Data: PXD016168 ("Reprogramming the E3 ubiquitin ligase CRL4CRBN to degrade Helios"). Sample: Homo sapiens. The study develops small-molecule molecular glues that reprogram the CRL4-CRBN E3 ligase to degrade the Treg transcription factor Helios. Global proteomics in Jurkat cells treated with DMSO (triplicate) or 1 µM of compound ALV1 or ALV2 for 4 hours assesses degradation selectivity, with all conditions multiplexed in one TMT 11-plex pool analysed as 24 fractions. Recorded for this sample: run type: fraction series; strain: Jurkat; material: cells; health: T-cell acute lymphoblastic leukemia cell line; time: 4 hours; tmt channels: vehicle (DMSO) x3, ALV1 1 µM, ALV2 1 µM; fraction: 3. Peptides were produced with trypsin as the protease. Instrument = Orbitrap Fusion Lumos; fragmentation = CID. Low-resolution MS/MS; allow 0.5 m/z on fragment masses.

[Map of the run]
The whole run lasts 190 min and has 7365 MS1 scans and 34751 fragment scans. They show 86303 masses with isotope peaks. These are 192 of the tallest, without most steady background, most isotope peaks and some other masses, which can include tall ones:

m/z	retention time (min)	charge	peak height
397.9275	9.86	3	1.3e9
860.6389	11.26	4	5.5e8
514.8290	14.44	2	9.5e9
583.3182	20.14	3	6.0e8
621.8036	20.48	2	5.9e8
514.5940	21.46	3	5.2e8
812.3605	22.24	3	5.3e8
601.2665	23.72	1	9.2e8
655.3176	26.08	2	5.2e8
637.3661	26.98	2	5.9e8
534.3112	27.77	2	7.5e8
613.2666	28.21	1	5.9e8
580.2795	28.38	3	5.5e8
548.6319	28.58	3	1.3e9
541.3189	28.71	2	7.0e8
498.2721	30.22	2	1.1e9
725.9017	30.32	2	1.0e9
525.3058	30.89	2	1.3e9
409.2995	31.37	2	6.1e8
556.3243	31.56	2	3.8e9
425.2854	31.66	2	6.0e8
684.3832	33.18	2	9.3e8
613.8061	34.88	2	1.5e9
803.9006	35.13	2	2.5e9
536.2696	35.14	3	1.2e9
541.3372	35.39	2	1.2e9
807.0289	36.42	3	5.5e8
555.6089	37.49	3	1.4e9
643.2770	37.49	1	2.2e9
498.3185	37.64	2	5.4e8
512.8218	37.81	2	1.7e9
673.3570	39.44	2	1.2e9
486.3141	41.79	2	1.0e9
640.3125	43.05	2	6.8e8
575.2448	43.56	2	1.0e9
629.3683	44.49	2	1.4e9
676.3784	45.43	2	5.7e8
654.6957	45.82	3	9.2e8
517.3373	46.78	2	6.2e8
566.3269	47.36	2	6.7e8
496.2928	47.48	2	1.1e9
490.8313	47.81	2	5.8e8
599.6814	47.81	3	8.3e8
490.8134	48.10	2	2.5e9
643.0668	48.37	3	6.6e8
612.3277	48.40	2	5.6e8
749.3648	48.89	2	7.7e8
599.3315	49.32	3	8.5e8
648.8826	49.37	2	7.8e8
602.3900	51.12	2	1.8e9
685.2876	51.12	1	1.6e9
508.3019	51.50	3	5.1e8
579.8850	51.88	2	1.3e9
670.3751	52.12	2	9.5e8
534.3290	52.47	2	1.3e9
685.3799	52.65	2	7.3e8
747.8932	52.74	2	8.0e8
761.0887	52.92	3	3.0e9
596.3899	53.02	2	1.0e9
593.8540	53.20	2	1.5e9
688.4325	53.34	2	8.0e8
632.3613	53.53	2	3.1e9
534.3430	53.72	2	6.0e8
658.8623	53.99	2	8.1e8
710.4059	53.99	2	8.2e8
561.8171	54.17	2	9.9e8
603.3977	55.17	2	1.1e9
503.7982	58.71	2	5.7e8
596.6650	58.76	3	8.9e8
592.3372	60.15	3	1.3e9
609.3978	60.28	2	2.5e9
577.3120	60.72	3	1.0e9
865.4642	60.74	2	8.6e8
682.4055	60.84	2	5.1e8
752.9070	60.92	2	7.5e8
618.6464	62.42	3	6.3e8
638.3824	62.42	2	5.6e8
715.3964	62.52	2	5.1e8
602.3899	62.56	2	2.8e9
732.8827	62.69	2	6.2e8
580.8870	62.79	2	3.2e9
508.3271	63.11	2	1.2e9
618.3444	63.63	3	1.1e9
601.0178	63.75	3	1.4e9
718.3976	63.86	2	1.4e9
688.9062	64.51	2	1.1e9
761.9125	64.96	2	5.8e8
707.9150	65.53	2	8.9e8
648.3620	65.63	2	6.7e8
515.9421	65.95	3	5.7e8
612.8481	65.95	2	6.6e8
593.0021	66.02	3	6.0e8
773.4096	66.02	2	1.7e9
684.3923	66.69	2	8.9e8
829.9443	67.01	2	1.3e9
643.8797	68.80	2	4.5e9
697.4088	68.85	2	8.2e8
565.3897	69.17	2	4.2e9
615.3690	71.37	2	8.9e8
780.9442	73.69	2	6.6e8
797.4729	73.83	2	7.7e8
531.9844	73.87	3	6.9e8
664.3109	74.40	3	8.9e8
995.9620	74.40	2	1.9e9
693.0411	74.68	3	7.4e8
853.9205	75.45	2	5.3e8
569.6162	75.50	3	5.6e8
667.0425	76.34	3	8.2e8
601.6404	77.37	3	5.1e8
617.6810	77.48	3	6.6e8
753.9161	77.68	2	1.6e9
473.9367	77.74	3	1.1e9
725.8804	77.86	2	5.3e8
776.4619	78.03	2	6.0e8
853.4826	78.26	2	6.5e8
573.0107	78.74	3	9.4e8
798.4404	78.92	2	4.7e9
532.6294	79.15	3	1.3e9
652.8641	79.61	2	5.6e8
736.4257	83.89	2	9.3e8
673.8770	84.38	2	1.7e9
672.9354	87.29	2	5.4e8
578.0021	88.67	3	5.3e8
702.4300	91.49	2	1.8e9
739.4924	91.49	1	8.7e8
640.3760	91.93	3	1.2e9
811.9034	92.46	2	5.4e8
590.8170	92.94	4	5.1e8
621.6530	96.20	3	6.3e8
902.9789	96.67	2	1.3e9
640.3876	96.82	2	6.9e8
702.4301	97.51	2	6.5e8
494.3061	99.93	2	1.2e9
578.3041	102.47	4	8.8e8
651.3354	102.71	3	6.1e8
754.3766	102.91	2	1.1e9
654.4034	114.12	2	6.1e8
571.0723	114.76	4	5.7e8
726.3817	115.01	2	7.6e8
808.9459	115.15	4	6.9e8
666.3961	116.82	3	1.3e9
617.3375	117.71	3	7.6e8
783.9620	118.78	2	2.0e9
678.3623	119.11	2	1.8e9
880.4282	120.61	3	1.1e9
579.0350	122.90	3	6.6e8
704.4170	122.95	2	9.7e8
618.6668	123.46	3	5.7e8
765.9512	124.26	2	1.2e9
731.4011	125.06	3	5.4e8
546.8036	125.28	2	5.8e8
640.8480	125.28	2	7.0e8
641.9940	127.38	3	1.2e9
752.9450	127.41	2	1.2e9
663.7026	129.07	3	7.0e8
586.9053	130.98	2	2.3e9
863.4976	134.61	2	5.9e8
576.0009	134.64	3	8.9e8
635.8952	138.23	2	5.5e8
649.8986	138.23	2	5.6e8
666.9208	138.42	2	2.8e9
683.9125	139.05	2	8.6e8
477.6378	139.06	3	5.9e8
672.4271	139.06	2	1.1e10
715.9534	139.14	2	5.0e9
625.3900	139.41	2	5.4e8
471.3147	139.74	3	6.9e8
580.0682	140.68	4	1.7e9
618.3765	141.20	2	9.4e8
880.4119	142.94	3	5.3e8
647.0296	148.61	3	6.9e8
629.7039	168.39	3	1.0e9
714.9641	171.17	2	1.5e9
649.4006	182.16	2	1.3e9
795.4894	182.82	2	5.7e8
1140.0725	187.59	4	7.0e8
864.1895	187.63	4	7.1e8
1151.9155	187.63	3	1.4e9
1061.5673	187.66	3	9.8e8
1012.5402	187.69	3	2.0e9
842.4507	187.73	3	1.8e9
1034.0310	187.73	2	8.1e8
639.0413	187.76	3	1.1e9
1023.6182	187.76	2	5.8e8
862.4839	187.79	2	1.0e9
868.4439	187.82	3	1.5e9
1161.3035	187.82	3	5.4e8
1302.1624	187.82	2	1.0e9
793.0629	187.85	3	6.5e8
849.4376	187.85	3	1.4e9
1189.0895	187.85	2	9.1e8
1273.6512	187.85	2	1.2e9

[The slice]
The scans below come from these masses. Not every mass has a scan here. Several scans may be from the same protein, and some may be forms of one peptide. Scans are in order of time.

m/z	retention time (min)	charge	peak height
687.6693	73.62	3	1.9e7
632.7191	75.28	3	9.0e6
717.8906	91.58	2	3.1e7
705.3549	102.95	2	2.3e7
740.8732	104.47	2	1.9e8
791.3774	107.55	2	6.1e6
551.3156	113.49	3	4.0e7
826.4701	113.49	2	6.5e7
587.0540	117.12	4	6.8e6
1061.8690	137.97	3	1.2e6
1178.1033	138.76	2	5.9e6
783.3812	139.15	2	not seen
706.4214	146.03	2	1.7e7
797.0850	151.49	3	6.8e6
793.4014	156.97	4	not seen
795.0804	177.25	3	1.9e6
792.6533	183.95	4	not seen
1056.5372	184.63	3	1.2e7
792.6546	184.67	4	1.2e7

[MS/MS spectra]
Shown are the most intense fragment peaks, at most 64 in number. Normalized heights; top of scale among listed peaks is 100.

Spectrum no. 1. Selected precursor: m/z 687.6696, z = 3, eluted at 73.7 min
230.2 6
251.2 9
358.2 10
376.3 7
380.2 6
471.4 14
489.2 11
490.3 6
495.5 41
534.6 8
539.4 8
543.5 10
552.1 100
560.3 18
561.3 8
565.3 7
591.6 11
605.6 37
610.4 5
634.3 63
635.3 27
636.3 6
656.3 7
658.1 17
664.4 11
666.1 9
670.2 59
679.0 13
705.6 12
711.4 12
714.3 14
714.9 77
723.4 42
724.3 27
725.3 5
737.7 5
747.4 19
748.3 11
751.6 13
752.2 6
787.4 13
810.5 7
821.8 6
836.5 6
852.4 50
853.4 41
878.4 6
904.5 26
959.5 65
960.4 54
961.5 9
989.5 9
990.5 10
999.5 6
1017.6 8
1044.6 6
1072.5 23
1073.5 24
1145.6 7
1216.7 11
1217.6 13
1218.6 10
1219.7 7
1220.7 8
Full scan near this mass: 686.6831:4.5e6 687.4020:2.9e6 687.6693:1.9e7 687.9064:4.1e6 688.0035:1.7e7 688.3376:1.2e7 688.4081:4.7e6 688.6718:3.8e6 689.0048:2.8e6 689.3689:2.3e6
ID: (tmt)-C(cam)EDLPDLHEYASINR
Posterior probability: 99%
Protein: Enhancer of polycomb homolog 1 (EPC1, Q9H2F5)
Fragment assignments: 489.2 (y4), 495.5 (y8²⁺), 552.1 (y9²⁺), 560.3 (y5), 561.3 (y5 M+1), 605.6 (b8²⁺), 634.3 (b3), 635.3 (b3 M+1), 658.1 (y11²⁺), 670.2 (b9²⁺), 714.3 (y12²⁺), 723.4 (y6), 747.4 (b4), 748.3 (b4 M+1), 751.6 (b10²⁺), 836.5 (y14²⁺), 852.4 (y7), 959.5 (b6), 989.5 (y8), 1072.5 (b7), 1217.6 (y10), 1218.6 (y10 M+1)

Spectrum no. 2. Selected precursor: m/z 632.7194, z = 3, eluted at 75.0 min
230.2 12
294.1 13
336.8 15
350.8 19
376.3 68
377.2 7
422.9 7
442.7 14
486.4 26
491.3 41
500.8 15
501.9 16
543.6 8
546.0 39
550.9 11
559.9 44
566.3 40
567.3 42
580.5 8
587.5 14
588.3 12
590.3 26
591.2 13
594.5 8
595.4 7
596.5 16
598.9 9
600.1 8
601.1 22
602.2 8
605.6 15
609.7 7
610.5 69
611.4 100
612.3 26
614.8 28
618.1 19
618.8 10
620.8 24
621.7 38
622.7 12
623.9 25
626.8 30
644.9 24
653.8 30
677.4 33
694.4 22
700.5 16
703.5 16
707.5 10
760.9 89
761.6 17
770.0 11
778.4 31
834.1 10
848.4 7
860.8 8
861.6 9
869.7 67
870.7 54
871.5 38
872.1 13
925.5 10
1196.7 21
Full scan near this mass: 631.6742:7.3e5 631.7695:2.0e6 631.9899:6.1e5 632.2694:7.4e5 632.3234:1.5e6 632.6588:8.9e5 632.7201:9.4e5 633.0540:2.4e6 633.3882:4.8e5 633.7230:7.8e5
ID: (tmt)-K(tmt)IPSSFTSVDK(tmt)
Posterior probability: 99%
Protein: Terminal uridylyltransferase 4 (TUT4, Q5TAX3)
Fragment assignments: 294.1 (b1²⁺), 350.8 (b2²⁺), 376.3 (y1), 377.2 (y1 M+1), 442.7 (b4²⁺), 486.4 (b5²⁺), 491.3 (y2), 559.9 (b6²⁺), 587.5 (b1), 590.3 (y3), 591.2 (y3 M+1), 598.9 (y9²⁺), 610.5 (b7²⁺), 626.8 (precursor-H2O³⁺), 644.9 (b8-H2O²⁺), 653.8 (b8²⁺), 677.4 (y4), 694.4 (b9-H2O²⁺), 700.5 (b2), 703.5 (b9²⁺), 760.9 (b10²⁺), 778.4 (y5), 925.5 (y6), 1196.7 (y9)

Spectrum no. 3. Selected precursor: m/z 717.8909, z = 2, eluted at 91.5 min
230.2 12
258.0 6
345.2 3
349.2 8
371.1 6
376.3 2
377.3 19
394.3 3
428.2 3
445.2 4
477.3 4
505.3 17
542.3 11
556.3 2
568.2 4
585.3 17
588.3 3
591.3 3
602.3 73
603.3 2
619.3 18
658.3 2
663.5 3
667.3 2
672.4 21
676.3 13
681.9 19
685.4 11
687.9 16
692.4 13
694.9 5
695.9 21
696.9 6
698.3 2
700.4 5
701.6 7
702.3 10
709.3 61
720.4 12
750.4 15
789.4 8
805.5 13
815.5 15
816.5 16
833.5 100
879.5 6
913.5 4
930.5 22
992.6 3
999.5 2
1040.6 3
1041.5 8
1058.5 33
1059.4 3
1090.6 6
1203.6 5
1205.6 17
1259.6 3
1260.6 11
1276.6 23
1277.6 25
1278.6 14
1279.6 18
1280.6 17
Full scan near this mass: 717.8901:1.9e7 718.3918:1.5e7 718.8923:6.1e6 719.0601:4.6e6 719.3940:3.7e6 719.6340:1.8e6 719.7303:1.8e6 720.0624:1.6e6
ID: (tmt)-FQNTIPC(cam)LGR
Posterior probability: 99%
Protein: Tumor necrosis factor alpha-induced protein 3 (TNFAIP3, P21580)
Fragment assignments: 345.2 (y3), 349.2 (a1), 377.3 (b1), 477.3 (a2), 505.3 (y4 or b2), 585.3 (y5-NH3), 591.3 (a3), 602.3 (y5), 603.3 (y5 M+1), 619.3 (b3), 692.4 (a4), 698.3 (y6-NH3), 702.3 (b4-H2O), 709.3 (precursor-H2O²⁺), 720.4 (b4), 805.5 (a5), 815.5 (b5-H2O), 816.5 (y7), 833.5 (b5), 930.5 (y8 or b6), 1040.6 (y9-H2O), 1041.5 (y9-NH3), 1058.5 (y9), 1059.4 (y9 M+1), 1090.6 (b7), 1203.6 (b8), 1260.6 (b9)

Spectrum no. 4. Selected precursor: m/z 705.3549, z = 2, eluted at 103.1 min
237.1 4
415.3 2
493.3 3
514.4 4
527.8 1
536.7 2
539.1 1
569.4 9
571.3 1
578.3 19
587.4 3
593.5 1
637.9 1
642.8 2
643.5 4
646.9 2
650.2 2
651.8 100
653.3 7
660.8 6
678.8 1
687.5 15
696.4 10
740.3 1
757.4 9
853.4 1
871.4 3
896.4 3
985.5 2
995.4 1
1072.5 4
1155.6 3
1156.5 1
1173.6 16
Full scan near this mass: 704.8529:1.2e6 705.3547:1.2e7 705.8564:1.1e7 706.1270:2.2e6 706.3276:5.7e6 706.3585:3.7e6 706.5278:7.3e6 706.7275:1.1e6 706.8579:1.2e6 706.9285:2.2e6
ID: (tmt)-ANVGWNNSTFA
Posterior probability: 99%
Protein: Macrophage migration inhibitory factor (MIF, P14174)
Fragment assignments: 237.1 (y2), 415.3 (b2), 514.4 (b3), 571.3 (b4), 653.3 (y6), 696.4 (precursor-H2O²⁺), 757.4 (b5), 871.4 (b6), 896.4 (y8), 985.5 (b7), 1072.5 (b8), 1155.6 (b9-H2O), 1173.6 (b9)

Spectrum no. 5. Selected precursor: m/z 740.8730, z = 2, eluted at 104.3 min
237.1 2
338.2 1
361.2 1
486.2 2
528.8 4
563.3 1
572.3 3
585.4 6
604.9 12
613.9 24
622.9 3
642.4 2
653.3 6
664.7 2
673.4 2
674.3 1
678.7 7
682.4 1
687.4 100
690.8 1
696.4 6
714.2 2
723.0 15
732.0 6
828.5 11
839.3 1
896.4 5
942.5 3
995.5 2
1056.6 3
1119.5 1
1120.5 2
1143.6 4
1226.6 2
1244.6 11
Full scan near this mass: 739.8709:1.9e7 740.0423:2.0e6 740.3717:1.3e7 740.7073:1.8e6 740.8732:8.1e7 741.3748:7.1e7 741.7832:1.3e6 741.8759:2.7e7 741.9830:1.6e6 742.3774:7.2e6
Against scan 4, this peptide measures about 71.04 Da heavier. Shared peaks include scan 4's y2, y6 and y8. Moved by the same mass: that scan's b2 to 486.2 (b3 here), b3 to 585.4 (b4 here), b4 to 642.4 (b5 here), b5 to 828.5 (b6 here), b6 to 942.5 (b7 here).
ID: (tmt)-AANVGWNNSTFA
Posterior probability: 99%
Protein: Macrophage migration inhibitory factor (MIF, P14174)
Fragment assignments: 237.1 (y2), 338.2 (y3), 486.2 (b3), 585.4 (b4), 642.4 (b5), 653.3 (y6), 732.0 (precursor-H2O²⁺), 828.5 (b6), 896.4 (y8), 942.5 (b7), 995.5 (y9), 1056.6 (b8), 1143.6 (b9), 1226.6 (b10-H2O), 1244.6 (b10)

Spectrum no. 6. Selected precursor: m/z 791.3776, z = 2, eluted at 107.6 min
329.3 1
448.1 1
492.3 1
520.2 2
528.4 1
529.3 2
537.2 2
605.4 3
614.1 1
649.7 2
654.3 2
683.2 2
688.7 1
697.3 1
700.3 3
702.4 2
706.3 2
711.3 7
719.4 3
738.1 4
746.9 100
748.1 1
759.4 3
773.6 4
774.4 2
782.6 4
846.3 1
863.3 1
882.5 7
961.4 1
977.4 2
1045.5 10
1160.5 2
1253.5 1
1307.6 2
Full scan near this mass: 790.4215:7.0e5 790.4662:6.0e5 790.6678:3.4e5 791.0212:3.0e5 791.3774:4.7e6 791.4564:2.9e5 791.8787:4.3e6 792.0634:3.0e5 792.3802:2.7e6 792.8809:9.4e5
ID: (tmt)-VYINYYDM(ox)NAA
Posterior probability: 99%
Protein: Macrophage migration inhibitory factor (MIF, P14174)
Fragment assignments: 329.3 (b1), 492.3 (b2), 605.4 (b3), 700.3 (y6), 702.4 (b4-NH3), 719.4 (b4), 782.6 (precursor-H2O²⁺), 882.5 (b5), 1045.5 (b6), 1160.5 (b7), 1307.6 (b8)

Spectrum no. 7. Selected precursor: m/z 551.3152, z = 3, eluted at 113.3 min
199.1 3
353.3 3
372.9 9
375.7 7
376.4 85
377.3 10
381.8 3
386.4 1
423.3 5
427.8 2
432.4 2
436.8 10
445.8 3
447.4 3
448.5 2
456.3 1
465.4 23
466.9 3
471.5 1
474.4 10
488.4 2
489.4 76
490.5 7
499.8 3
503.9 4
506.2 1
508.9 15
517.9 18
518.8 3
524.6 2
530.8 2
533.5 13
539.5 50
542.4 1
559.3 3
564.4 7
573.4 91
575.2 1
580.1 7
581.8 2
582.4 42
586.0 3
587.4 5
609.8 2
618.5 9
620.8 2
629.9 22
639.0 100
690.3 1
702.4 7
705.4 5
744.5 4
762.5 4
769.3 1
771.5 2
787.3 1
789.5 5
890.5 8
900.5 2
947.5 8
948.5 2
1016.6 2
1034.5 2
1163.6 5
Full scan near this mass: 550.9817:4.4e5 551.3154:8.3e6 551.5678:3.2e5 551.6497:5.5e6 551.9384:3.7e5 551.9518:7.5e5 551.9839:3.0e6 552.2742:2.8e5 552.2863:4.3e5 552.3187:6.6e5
ID: (tmt)-FPLDSTGSELK(tmt)
Posterior probability: 99%
Protein: Ubiquitin domain-containing protein UBFD1 (UBFD1, O14562)
Fragment assignments: 353.3 (y4²⁺), 372.9 (y5-H2O²⁺), 376.4 (y1), 381.8 (y5²⁺), 423.3 (y6-H2O²⁺), 432.4 (y6²⁺), 436.8 (b6-H2O²⁺), 445.8 (b6²⁺), 465.4 (b7-H2O²⁺), 466.9 (y7-H2O²⁺), 474.4 (b2 or b7²⁺), 489.4 (y2), 490.5 (y2 M+1), 508.9 (b8-H2O²⁺), 517.9 (b8²⁺), 533.5 (y8²⁺), 573.4 (b9-H2O²⁺), 582.4 (b9²⁺), 587.4 (b3), 618.5 (y3), 702.4 (b4), 705.4 (y4), 744.5 (y5-H2O), 762.5 (y5), 789.5 (b5), 890.5 (b6), 947.5 (b7), 948.5 (b7 M+1), 1016.6 (b8-H2O), 1163.6 (b9)

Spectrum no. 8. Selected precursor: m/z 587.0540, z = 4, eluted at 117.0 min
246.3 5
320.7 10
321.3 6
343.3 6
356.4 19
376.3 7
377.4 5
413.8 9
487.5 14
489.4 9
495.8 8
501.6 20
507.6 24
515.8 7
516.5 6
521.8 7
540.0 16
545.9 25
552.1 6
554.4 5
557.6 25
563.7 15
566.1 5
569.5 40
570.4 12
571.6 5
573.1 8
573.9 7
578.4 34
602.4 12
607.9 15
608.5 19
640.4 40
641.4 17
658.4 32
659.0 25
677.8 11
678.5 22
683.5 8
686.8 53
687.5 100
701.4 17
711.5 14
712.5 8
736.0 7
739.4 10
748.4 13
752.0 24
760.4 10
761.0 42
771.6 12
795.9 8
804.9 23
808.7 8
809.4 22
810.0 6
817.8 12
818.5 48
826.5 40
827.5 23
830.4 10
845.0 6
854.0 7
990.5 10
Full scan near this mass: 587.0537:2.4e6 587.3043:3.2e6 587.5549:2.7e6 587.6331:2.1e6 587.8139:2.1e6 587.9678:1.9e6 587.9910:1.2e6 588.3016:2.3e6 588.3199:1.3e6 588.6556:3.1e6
ID: (tmt)-LPEAADFGTTSSLHFVHMR
Posterior probability: 99%
Protein: G-rich sequence factor 1 (GRSF1, Q12849)
Fragment assignments: 343.3 (b1), 413.8 (y6²⁺ or b6²⁺), 507.6 (y13³⁺), 545.9 (y14³⁺), 557.6 (y9²⁺ or b9-H2O²⁺), 569.5 (b3 or y15³⁺), 607.9 (y10²⁺ or b10-H2O²⁺), 640.4 (b4), 641.4 (b4 M+1), 658.4 (y11²⁺), 683.5 (a5), 686.8 (y12²⁺), 711.5 (b5), 712.5 (b5 M+1), 760.4 (y13²⁺ or b13²⁺), 817.8 (y14²⁺), 826.5 (y6 or b6)

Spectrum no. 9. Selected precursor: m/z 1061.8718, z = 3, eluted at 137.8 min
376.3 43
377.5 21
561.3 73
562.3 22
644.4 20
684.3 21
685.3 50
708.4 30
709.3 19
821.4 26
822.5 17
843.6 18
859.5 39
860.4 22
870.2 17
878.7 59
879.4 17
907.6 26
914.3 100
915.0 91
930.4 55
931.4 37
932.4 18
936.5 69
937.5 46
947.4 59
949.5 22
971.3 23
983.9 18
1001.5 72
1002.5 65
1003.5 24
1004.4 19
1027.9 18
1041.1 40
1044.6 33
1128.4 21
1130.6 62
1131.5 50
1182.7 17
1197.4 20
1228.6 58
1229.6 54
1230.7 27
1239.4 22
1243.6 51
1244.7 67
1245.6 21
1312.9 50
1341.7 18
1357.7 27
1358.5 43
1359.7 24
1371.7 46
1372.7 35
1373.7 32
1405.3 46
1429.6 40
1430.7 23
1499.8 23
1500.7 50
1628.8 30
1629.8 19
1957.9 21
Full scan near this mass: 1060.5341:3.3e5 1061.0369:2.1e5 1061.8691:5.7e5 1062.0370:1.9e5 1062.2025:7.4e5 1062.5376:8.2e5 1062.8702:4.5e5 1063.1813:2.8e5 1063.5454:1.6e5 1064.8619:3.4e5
ID: (tmt)-EQTTGLAAELQQQQAEYEDLM(ox)GQK(tmt)
Posterior probability: 99%
Protein: GRIP1-associated protein 1 (GRIPAP1, Q4V328)
Fragment assignments: 376.3 (y1), 561.3 (y3), 562.3 (y3 M+1), 708.4 (y4), 821.4 (y5), 822.5 (y5 M+1), 859.5 (b6), 860.4 (b6 M+1), 878.7 (b14²⁺), 914.3 (b15²⁺), 930.4 (b7), 931.4 (b7 M+1), 936.5 (y6), 937.5 (y6 M+1), 971.3 (y14²⁺), 1001.5 (b8), 1027.9 (y15²⁺), 1130.6 (b9), 1131.5 (b9 M+1), 1228.6 (y8), 1229.6 (y8 M+1), 1243.6 (b10), 1357.7 (y9), 1371.7 (b11), 1372.7 (b11 M+1), 1499.8 (b12)

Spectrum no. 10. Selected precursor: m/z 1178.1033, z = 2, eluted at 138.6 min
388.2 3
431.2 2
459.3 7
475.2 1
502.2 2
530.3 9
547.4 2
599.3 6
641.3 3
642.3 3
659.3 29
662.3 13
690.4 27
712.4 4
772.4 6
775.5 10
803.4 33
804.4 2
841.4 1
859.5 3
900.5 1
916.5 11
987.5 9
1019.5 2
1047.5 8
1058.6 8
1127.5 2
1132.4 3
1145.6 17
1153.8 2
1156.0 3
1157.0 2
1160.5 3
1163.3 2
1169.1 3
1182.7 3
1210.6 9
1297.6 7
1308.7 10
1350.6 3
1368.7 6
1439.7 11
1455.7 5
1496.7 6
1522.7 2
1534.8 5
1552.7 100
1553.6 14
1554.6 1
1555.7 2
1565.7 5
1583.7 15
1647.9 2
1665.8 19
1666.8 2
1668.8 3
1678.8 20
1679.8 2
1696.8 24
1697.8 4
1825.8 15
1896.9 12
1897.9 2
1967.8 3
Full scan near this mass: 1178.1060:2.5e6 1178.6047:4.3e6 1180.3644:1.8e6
ID: (tmt)-TGAAC(cam)LPFYSAAGSIPSGVSGR
Posterior probability: 99%
Protein: G-rich sequence factor 1 (GRSF1, Q12849)
Fragment assignments: 388.2 (b2), 431.2 (a3), 459.3 (b3), 475.2 (y5), 530.3 (b4), 641.3 (y7-H2O), 642.3 (y7-NH3), 659.3 (y7), 662.3 (a5), 690.4 (b5), 772.4 (y8), 775.5 (a6), 803.4 (b6), 804.4 (b6 M+1), 841.4 (y9-H2O), 859.5 (y9), 900.5 (b7), 916.5 (y10), 987.5 (y11), 1019.5 (a8), 1047.5 (b8), 1058.6 (y12), 1145.6 (y13), 1169.1 (precursor-H2O²⁺), 1182.7 (a9), 1210.6 (b9), 1297.6 (b10), 1308.7 (y14), 1350.6 (b11-H2O), 1368.7 (b11), 1439.7 (b12), 1455.7 (y15), 1496.7 (b13), 1534.8 (y16-H2O), 1552.7 (y16), 1553.6 (y16 M+1), 1555.7 (a14), 1565.7 (b14-H2O), 1583.7 (b14), 1647.9 (y17-H2O), 1665.8 (y17), 1666.8 (y17 M+1), 1668.8 (a15), 1678.8 (b15-H2O), 1679.8 (b15-H2O M+1), 1696.8 (b15), 1697.8 (b15 M+1), 1825.8 (y18), 1896.9 (y19), 1897.9 (y19 M+1)

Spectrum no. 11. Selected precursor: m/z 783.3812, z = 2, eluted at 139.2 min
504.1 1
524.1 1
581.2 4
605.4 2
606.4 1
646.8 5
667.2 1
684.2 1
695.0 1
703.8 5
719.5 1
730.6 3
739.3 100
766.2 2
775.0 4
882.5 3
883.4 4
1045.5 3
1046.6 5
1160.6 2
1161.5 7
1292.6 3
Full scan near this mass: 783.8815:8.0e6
Compared with scan 6, the neutral mass is about 15.99 Da lighter. Recurring here: scan 6's b3, b5, b6 and b7.
ID: (tmt)-VYINYYDMNAA
Posterior probability: 90%
Protein: Macrophage migration inhibitory factor (MIF, P14174)
Fragment assignments: 605.4 (b3), 667.2 (y6-NH3), 882.5 (b5), 1045.5 (b6), 1160.6 (b7)

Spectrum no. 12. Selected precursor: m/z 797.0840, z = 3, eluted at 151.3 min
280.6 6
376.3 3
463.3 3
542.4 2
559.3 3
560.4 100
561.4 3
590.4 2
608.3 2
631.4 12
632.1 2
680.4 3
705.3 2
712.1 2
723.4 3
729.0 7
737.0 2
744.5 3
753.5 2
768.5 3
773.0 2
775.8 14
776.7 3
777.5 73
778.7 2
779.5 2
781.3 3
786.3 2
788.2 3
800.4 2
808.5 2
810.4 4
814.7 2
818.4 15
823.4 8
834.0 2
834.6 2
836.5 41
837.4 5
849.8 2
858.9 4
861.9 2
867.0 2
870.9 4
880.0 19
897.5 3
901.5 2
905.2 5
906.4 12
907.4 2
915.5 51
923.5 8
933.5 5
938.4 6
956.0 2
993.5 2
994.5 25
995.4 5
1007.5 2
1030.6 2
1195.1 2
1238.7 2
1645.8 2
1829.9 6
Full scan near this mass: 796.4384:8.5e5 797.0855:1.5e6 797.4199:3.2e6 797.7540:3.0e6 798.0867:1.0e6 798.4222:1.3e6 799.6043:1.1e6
ID: TTYLEDLPPPPEYELAPSK(tmt)
Posterior probability: 99%
Protein: G-rich sequence factor 1 (GRSF1, Q12849)
Fragment assignments: 280.6 (y3²⁺), 376.3 (y1), 463.3 (y2), 560.4 (y3), 561.4 (y3 M+1), 590.4 (b5-H2O), 608.3 (b5), 631.4 (y4), 680.4 (y10²⁺), 723.4 (b6), 729.0 (y11²⁺), 744.5 (y5), 768.5 (y12-H2O²⁺), 777.5 (y12²⁺), 818.4 (b7-H2O), 823.4 (b14²⁺), 836.5 (b7), 837.4 (b7 M+1), 870.9 (b15-H2O²⁺), 880.0 (b15²⁺), 906.4 (b16-H2O²⁺), 915.5 (b16²⁺ or b8-H2O), 933.5 (b8), 1030.6 (b9), 1645.8 (b14), 1829.9 (b16)

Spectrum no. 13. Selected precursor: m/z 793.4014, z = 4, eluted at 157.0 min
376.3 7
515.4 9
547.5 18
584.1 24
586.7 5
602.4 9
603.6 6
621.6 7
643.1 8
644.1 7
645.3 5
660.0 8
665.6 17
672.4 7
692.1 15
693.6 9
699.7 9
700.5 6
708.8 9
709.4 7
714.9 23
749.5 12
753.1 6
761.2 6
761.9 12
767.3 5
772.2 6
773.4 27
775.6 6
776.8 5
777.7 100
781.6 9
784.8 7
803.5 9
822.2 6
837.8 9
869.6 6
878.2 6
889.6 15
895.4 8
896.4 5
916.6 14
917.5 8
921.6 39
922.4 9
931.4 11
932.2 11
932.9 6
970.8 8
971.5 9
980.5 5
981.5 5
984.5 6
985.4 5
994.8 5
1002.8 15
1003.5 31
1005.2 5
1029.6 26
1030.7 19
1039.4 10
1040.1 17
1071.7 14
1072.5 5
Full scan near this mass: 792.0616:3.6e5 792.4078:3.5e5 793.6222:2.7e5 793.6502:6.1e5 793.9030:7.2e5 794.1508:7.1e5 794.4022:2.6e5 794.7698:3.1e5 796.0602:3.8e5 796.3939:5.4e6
ID: (tmt)-LLSEMLLHYSQEDSSDGDRELM(ox)K(tmt)
Posterior probability: 99%
Protein: ADP-ribosylation factor-binding protein GGA3 (GGA3, Q9NZ52)
Fragment assignments: 376.3 (y1), 515.4 (a3 or b7²⁺), 547.5 (y7²⁺), 584.1 (b8²⁺), 665.6 (b9²⁺), 672.4 (b4), 692.1 (y10²⁺), 714.9 (y16³⁺), 749.5 (y11²⁺), 773.4 (b11²⁺), 803.5 (b5), 837.8 (b12²⁺), 895.4 (b13²⁺), 916.6 (b6), 917.5 (b6 M+1), 921.6 (y5 or y14²⁺), 1029.6 (b7), 1030.7 (b7 M+1), 1039.4 (b16²⁺), 1071.7 (y16²⁺)

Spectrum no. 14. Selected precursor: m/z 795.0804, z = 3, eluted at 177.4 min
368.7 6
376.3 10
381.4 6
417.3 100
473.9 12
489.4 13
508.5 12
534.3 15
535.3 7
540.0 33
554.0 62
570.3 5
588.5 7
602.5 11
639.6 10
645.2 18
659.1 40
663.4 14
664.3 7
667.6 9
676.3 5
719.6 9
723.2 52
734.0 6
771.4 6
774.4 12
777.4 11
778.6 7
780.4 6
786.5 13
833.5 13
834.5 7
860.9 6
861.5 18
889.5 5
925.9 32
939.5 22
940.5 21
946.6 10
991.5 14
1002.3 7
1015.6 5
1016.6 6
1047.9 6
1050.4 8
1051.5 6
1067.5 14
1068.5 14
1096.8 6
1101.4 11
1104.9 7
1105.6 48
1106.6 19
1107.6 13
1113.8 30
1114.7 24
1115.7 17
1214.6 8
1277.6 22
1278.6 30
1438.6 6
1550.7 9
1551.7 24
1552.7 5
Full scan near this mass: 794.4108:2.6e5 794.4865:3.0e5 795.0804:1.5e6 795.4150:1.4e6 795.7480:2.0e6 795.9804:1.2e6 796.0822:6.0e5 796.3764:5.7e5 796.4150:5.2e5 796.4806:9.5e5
ID: (tmt)-K(tmt)MDIC(cam)PLQFEEMIDR
Posterior probability: 99%
Protein: Enhancer of polycomb homolog 1 (EPC1, Q9H2F5)
Fragment assignments: 417.3 (b3²⁺), 473.9 (b4²⁺), 534.3 (y4), 535.3 (y4 M+1), 554.0 (b5²⁺), 602.5 (b6²⁺), 639.6 (y10²⁺), 659.1 (b7²⁺), 663.4 (y5), 664.3 (y5 M+1), 719.6 (y11²⁺), 723.2 (b8²⁺), 774.4 (y6-H2O), 833.5 (b3 or y13²⁺), 860.9 (b10²⁺), 925.9 (b11²⁺), 939.5 (y7), 946.6 (b4), 1067.5 (y8), 1277.6 (y10), 1550.7 (y12)

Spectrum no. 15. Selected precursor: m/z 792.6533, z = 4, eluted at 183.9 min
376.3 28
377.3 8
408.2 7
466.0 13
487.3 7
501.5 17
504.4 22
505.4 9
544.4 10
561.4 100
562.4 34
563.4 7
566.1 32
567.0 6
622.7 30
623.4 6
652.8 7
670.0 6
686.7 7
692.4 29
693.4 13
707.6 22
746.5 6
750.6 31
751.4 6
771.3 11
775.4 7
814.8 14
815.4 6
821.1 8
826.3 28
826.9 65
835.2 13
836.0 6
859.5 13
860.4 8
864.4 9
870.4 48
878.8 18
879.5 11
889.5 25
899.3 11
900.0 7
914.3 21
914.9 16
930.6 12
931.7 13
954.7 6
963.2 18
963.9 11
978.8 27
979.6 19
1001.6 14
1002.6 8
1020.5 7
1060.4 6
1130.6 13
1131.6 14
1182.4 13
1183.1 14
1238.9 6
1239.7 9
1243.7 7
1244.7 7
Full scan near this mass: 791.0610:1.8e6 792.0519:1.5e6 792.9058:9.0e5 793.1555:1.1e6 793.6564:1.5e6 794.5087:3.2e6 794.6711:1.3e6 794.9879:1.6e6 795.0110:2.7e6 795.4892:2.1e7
Relative to scan 9, this peptide measures about 16.01 Da lighter. Recurring here: that scan's b7, b8, b9, b10, b14²⁺, b15²⁺, y1 and y3. Shifted by that mass, divided by the ion's charge: scan 9's y4 to 692.4, y14²⁺ to 963.2.
ID: (tmt)-EQTTGLAAELQQQQAEYEDLMGQK(tmt)
Posterior probability: 99%
Protein: GRIP1-associated protein 1 (GRIPAP1, Q4V328)
Fragment assignments: 376.3 (y1), 377.3 (y1 M+1), 504.4 (y2), 505.4 (y2 M+1), 544.4 (y3-NH3), 561.4 (y3), 562.4 (y3 M+1), 566.1 (b9²⁺), 622.7 (b10²⁺), 692.4 (y4), 693.4 (y4 M+1), 746.5 (b5), 750.6 (b12²⁺), 814.8 (b13²⁺), 835.2 (y12²⁺), 859.5 (b6), 860.4 (b6 M+1), 878.8 (b14²⁺), 899.3 (y13²⁺), 914.3 (b15²⁺), 930.6 (b7), 963.2 (y14²⁺), 978.8 (b16²⁺), 1001.6 (b8), 1002.6 (b8 M+1), 1130.6 (b9), 1182.4 (b19²⁺), 1238.9 (b20²⁺), 1243.7 (b10), 1244.7 (b10 M+1)

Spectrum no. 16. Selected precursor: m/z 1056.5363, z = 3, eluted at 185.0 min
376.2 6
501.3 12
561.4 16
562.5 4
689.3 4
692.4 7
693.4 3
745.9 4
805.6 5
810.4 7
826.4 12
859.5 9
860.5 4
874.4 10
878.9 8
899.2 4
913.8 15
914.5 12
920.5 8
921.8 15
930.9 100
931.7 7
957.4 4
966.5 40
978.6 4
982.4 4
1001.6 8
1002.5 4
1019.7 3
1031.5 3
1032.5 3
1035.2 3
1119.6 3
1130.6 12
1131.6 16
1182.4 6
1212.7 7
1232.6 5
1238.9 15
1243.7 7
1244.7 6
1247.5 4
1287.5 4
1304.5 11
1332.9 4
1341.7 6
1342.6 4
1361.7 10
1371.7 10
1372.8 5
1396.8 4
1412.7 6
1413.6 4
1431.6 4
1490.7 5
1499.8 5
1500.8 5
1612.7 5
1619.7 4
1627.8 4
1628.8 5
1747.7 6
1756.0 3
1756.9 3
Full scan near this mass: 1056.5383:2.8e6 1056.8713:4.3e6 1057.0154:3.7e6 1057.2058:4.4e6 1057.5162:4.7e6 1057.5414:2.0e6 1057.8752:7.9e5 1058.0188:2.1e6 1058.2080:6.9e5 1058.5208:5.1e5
The same neutral mass as scan 15, at another charge. Shared peaks include that scan's b9, b10, b16²⁺, b20²⁺, y1, y3, y4 and y13²⁺.
ID: (tmt)-EQTTGLAAELQQQQAEYEDLMGQK(tmt)
Posterior probability: 99%
Protein: GRIP1-associated protein 1 (GRIPAP1, Q4V328)
Fragment assignments: 376.2 (y1), 501.3 (b8²⁺), 561.4 (y3), 562.5 (y3 M+1), 689.3 (b4), 692.4 (y4), 693.4 (y4 M+1), 859.5 (b6), 860.5 (b6 M+1), 899.2 (y13²⁺), 913.8 (b15²⁺), 920.5 (y6), 978.6 (b16²⁺), 1001.6 (b8), 1002.5 (b8 M+1), 1019.7 (y15²⁺), 1031.5 (y7-H2O), 1119.6 (y17²⁺), 1130.6 (b9), 1212.7 (y8), 1238.9 (b20²⁺), 1243.7 (b10), 1244.7 (b10 M+1), 1304.5 (b21²⁺), 1341.7 (y9), 1342.6 (y9 M+1), 1371.7 (b11), 1372.8 (b11 M+1), 1412.7 (y10), 1413.6 (y10 M+1), 1499.8 (b12), 1500.8 (b12 M+1), 1627.8 (b13), 1628.8 (b13 M+1), 1756.0 (b14), 1756.9 (b14 M+1)

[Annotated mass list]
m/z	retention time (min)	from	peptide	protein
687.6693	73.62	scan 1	(tmt)-C(cam)EDLPDLHEYASINR	EPC1
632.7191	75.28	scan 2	(tmt)-K(tmt)IPSSFTSVDK(tmt)	TUT4
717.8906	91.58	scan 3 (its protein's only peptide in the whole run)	(tmt)-FQNTIPC(cam)LGR	TNFAIP3 (rests on one peptide)
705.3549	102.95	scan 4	(tmt)-ANVGWNNSTFA	MIF
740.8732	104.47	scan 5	(tmt)-AANVGWNNSTFA	MIF
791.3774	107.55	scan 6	(tmt)-VYINYYDM(ox)NAA	MIF
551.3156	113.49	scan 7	(tmt)-FPLDSTGSELK(tmt)	UBFD1
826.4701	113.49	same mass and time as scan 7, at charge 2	(tmt)-FPLDSTGSELK(tmt)	UBFD1
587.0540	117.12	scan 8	(tmt)-LPEAADFGTTSSLHFVHMR	GRSF1
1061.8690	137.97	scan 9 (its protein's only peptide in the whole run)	(tmt)-EQTTGLAAELQQQQAEYEDLM(ox)GQK(tmt)	GRIPAP1 (rests on one peptide)
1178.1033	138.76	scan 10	(tmt)-TGAAC(cam)LPFYSAAGSIPSGVSGR	GRSF1
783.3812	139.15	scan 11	(tmt)-VYINYYDMNAA	MIF
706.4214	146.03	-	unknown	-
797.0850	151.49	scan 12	TTYLEDLPPPPEYELAPSK(tmt)	GRSF1
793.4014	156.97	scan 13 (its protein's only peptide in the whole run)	(tmt)-LLSEMLLHYSQEDSSDGDRELM(ox)K(tmt)	GGA3 (rests on one peptide)
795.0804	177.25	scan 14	(tmt)-K(tmt)MDIC(cam)PLQFEEMIDR	EPC1
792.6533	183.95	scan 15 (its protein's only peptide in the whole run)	(tmt)-EQTTGLAAELQQQQAEYEDLMGQK(tmt)	GRIPAP1 (rests on one peptide)
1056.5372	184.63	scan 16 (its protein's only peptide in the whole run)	(tmt)-EQTTGLAAELQQQQAEYEDLMGQK(tmt)	GRIPAP1 (rests on one peptide)
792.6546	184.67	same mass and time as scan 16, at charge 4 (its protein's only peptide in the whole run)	(tmt)-EQTTGLAAELQQQQAEYEDLMGQK(tmt)	GRIPAP1 (rests on one peptide)

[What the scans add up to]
- Scans 1 and 14: 2 peptides of Enhancer of polycomb homolog 1 (EPC1, Q9H2F5). These scans cover residues 22-36 and 131-145 of its 836 residues.
- Scans 4, 5, 6 and 11: 3 peptides of Macrophage migration inhibitory factor (MIF, P14174). These scans cover residues 95-115 of its 115 residues.
- Scans 8, 10 and 12: 3 peptides of G-rich sequence factor 1 (GRSF1, Q12849). These scans cover residues 25-46, 123-141 and 388-406 of its 480 residues.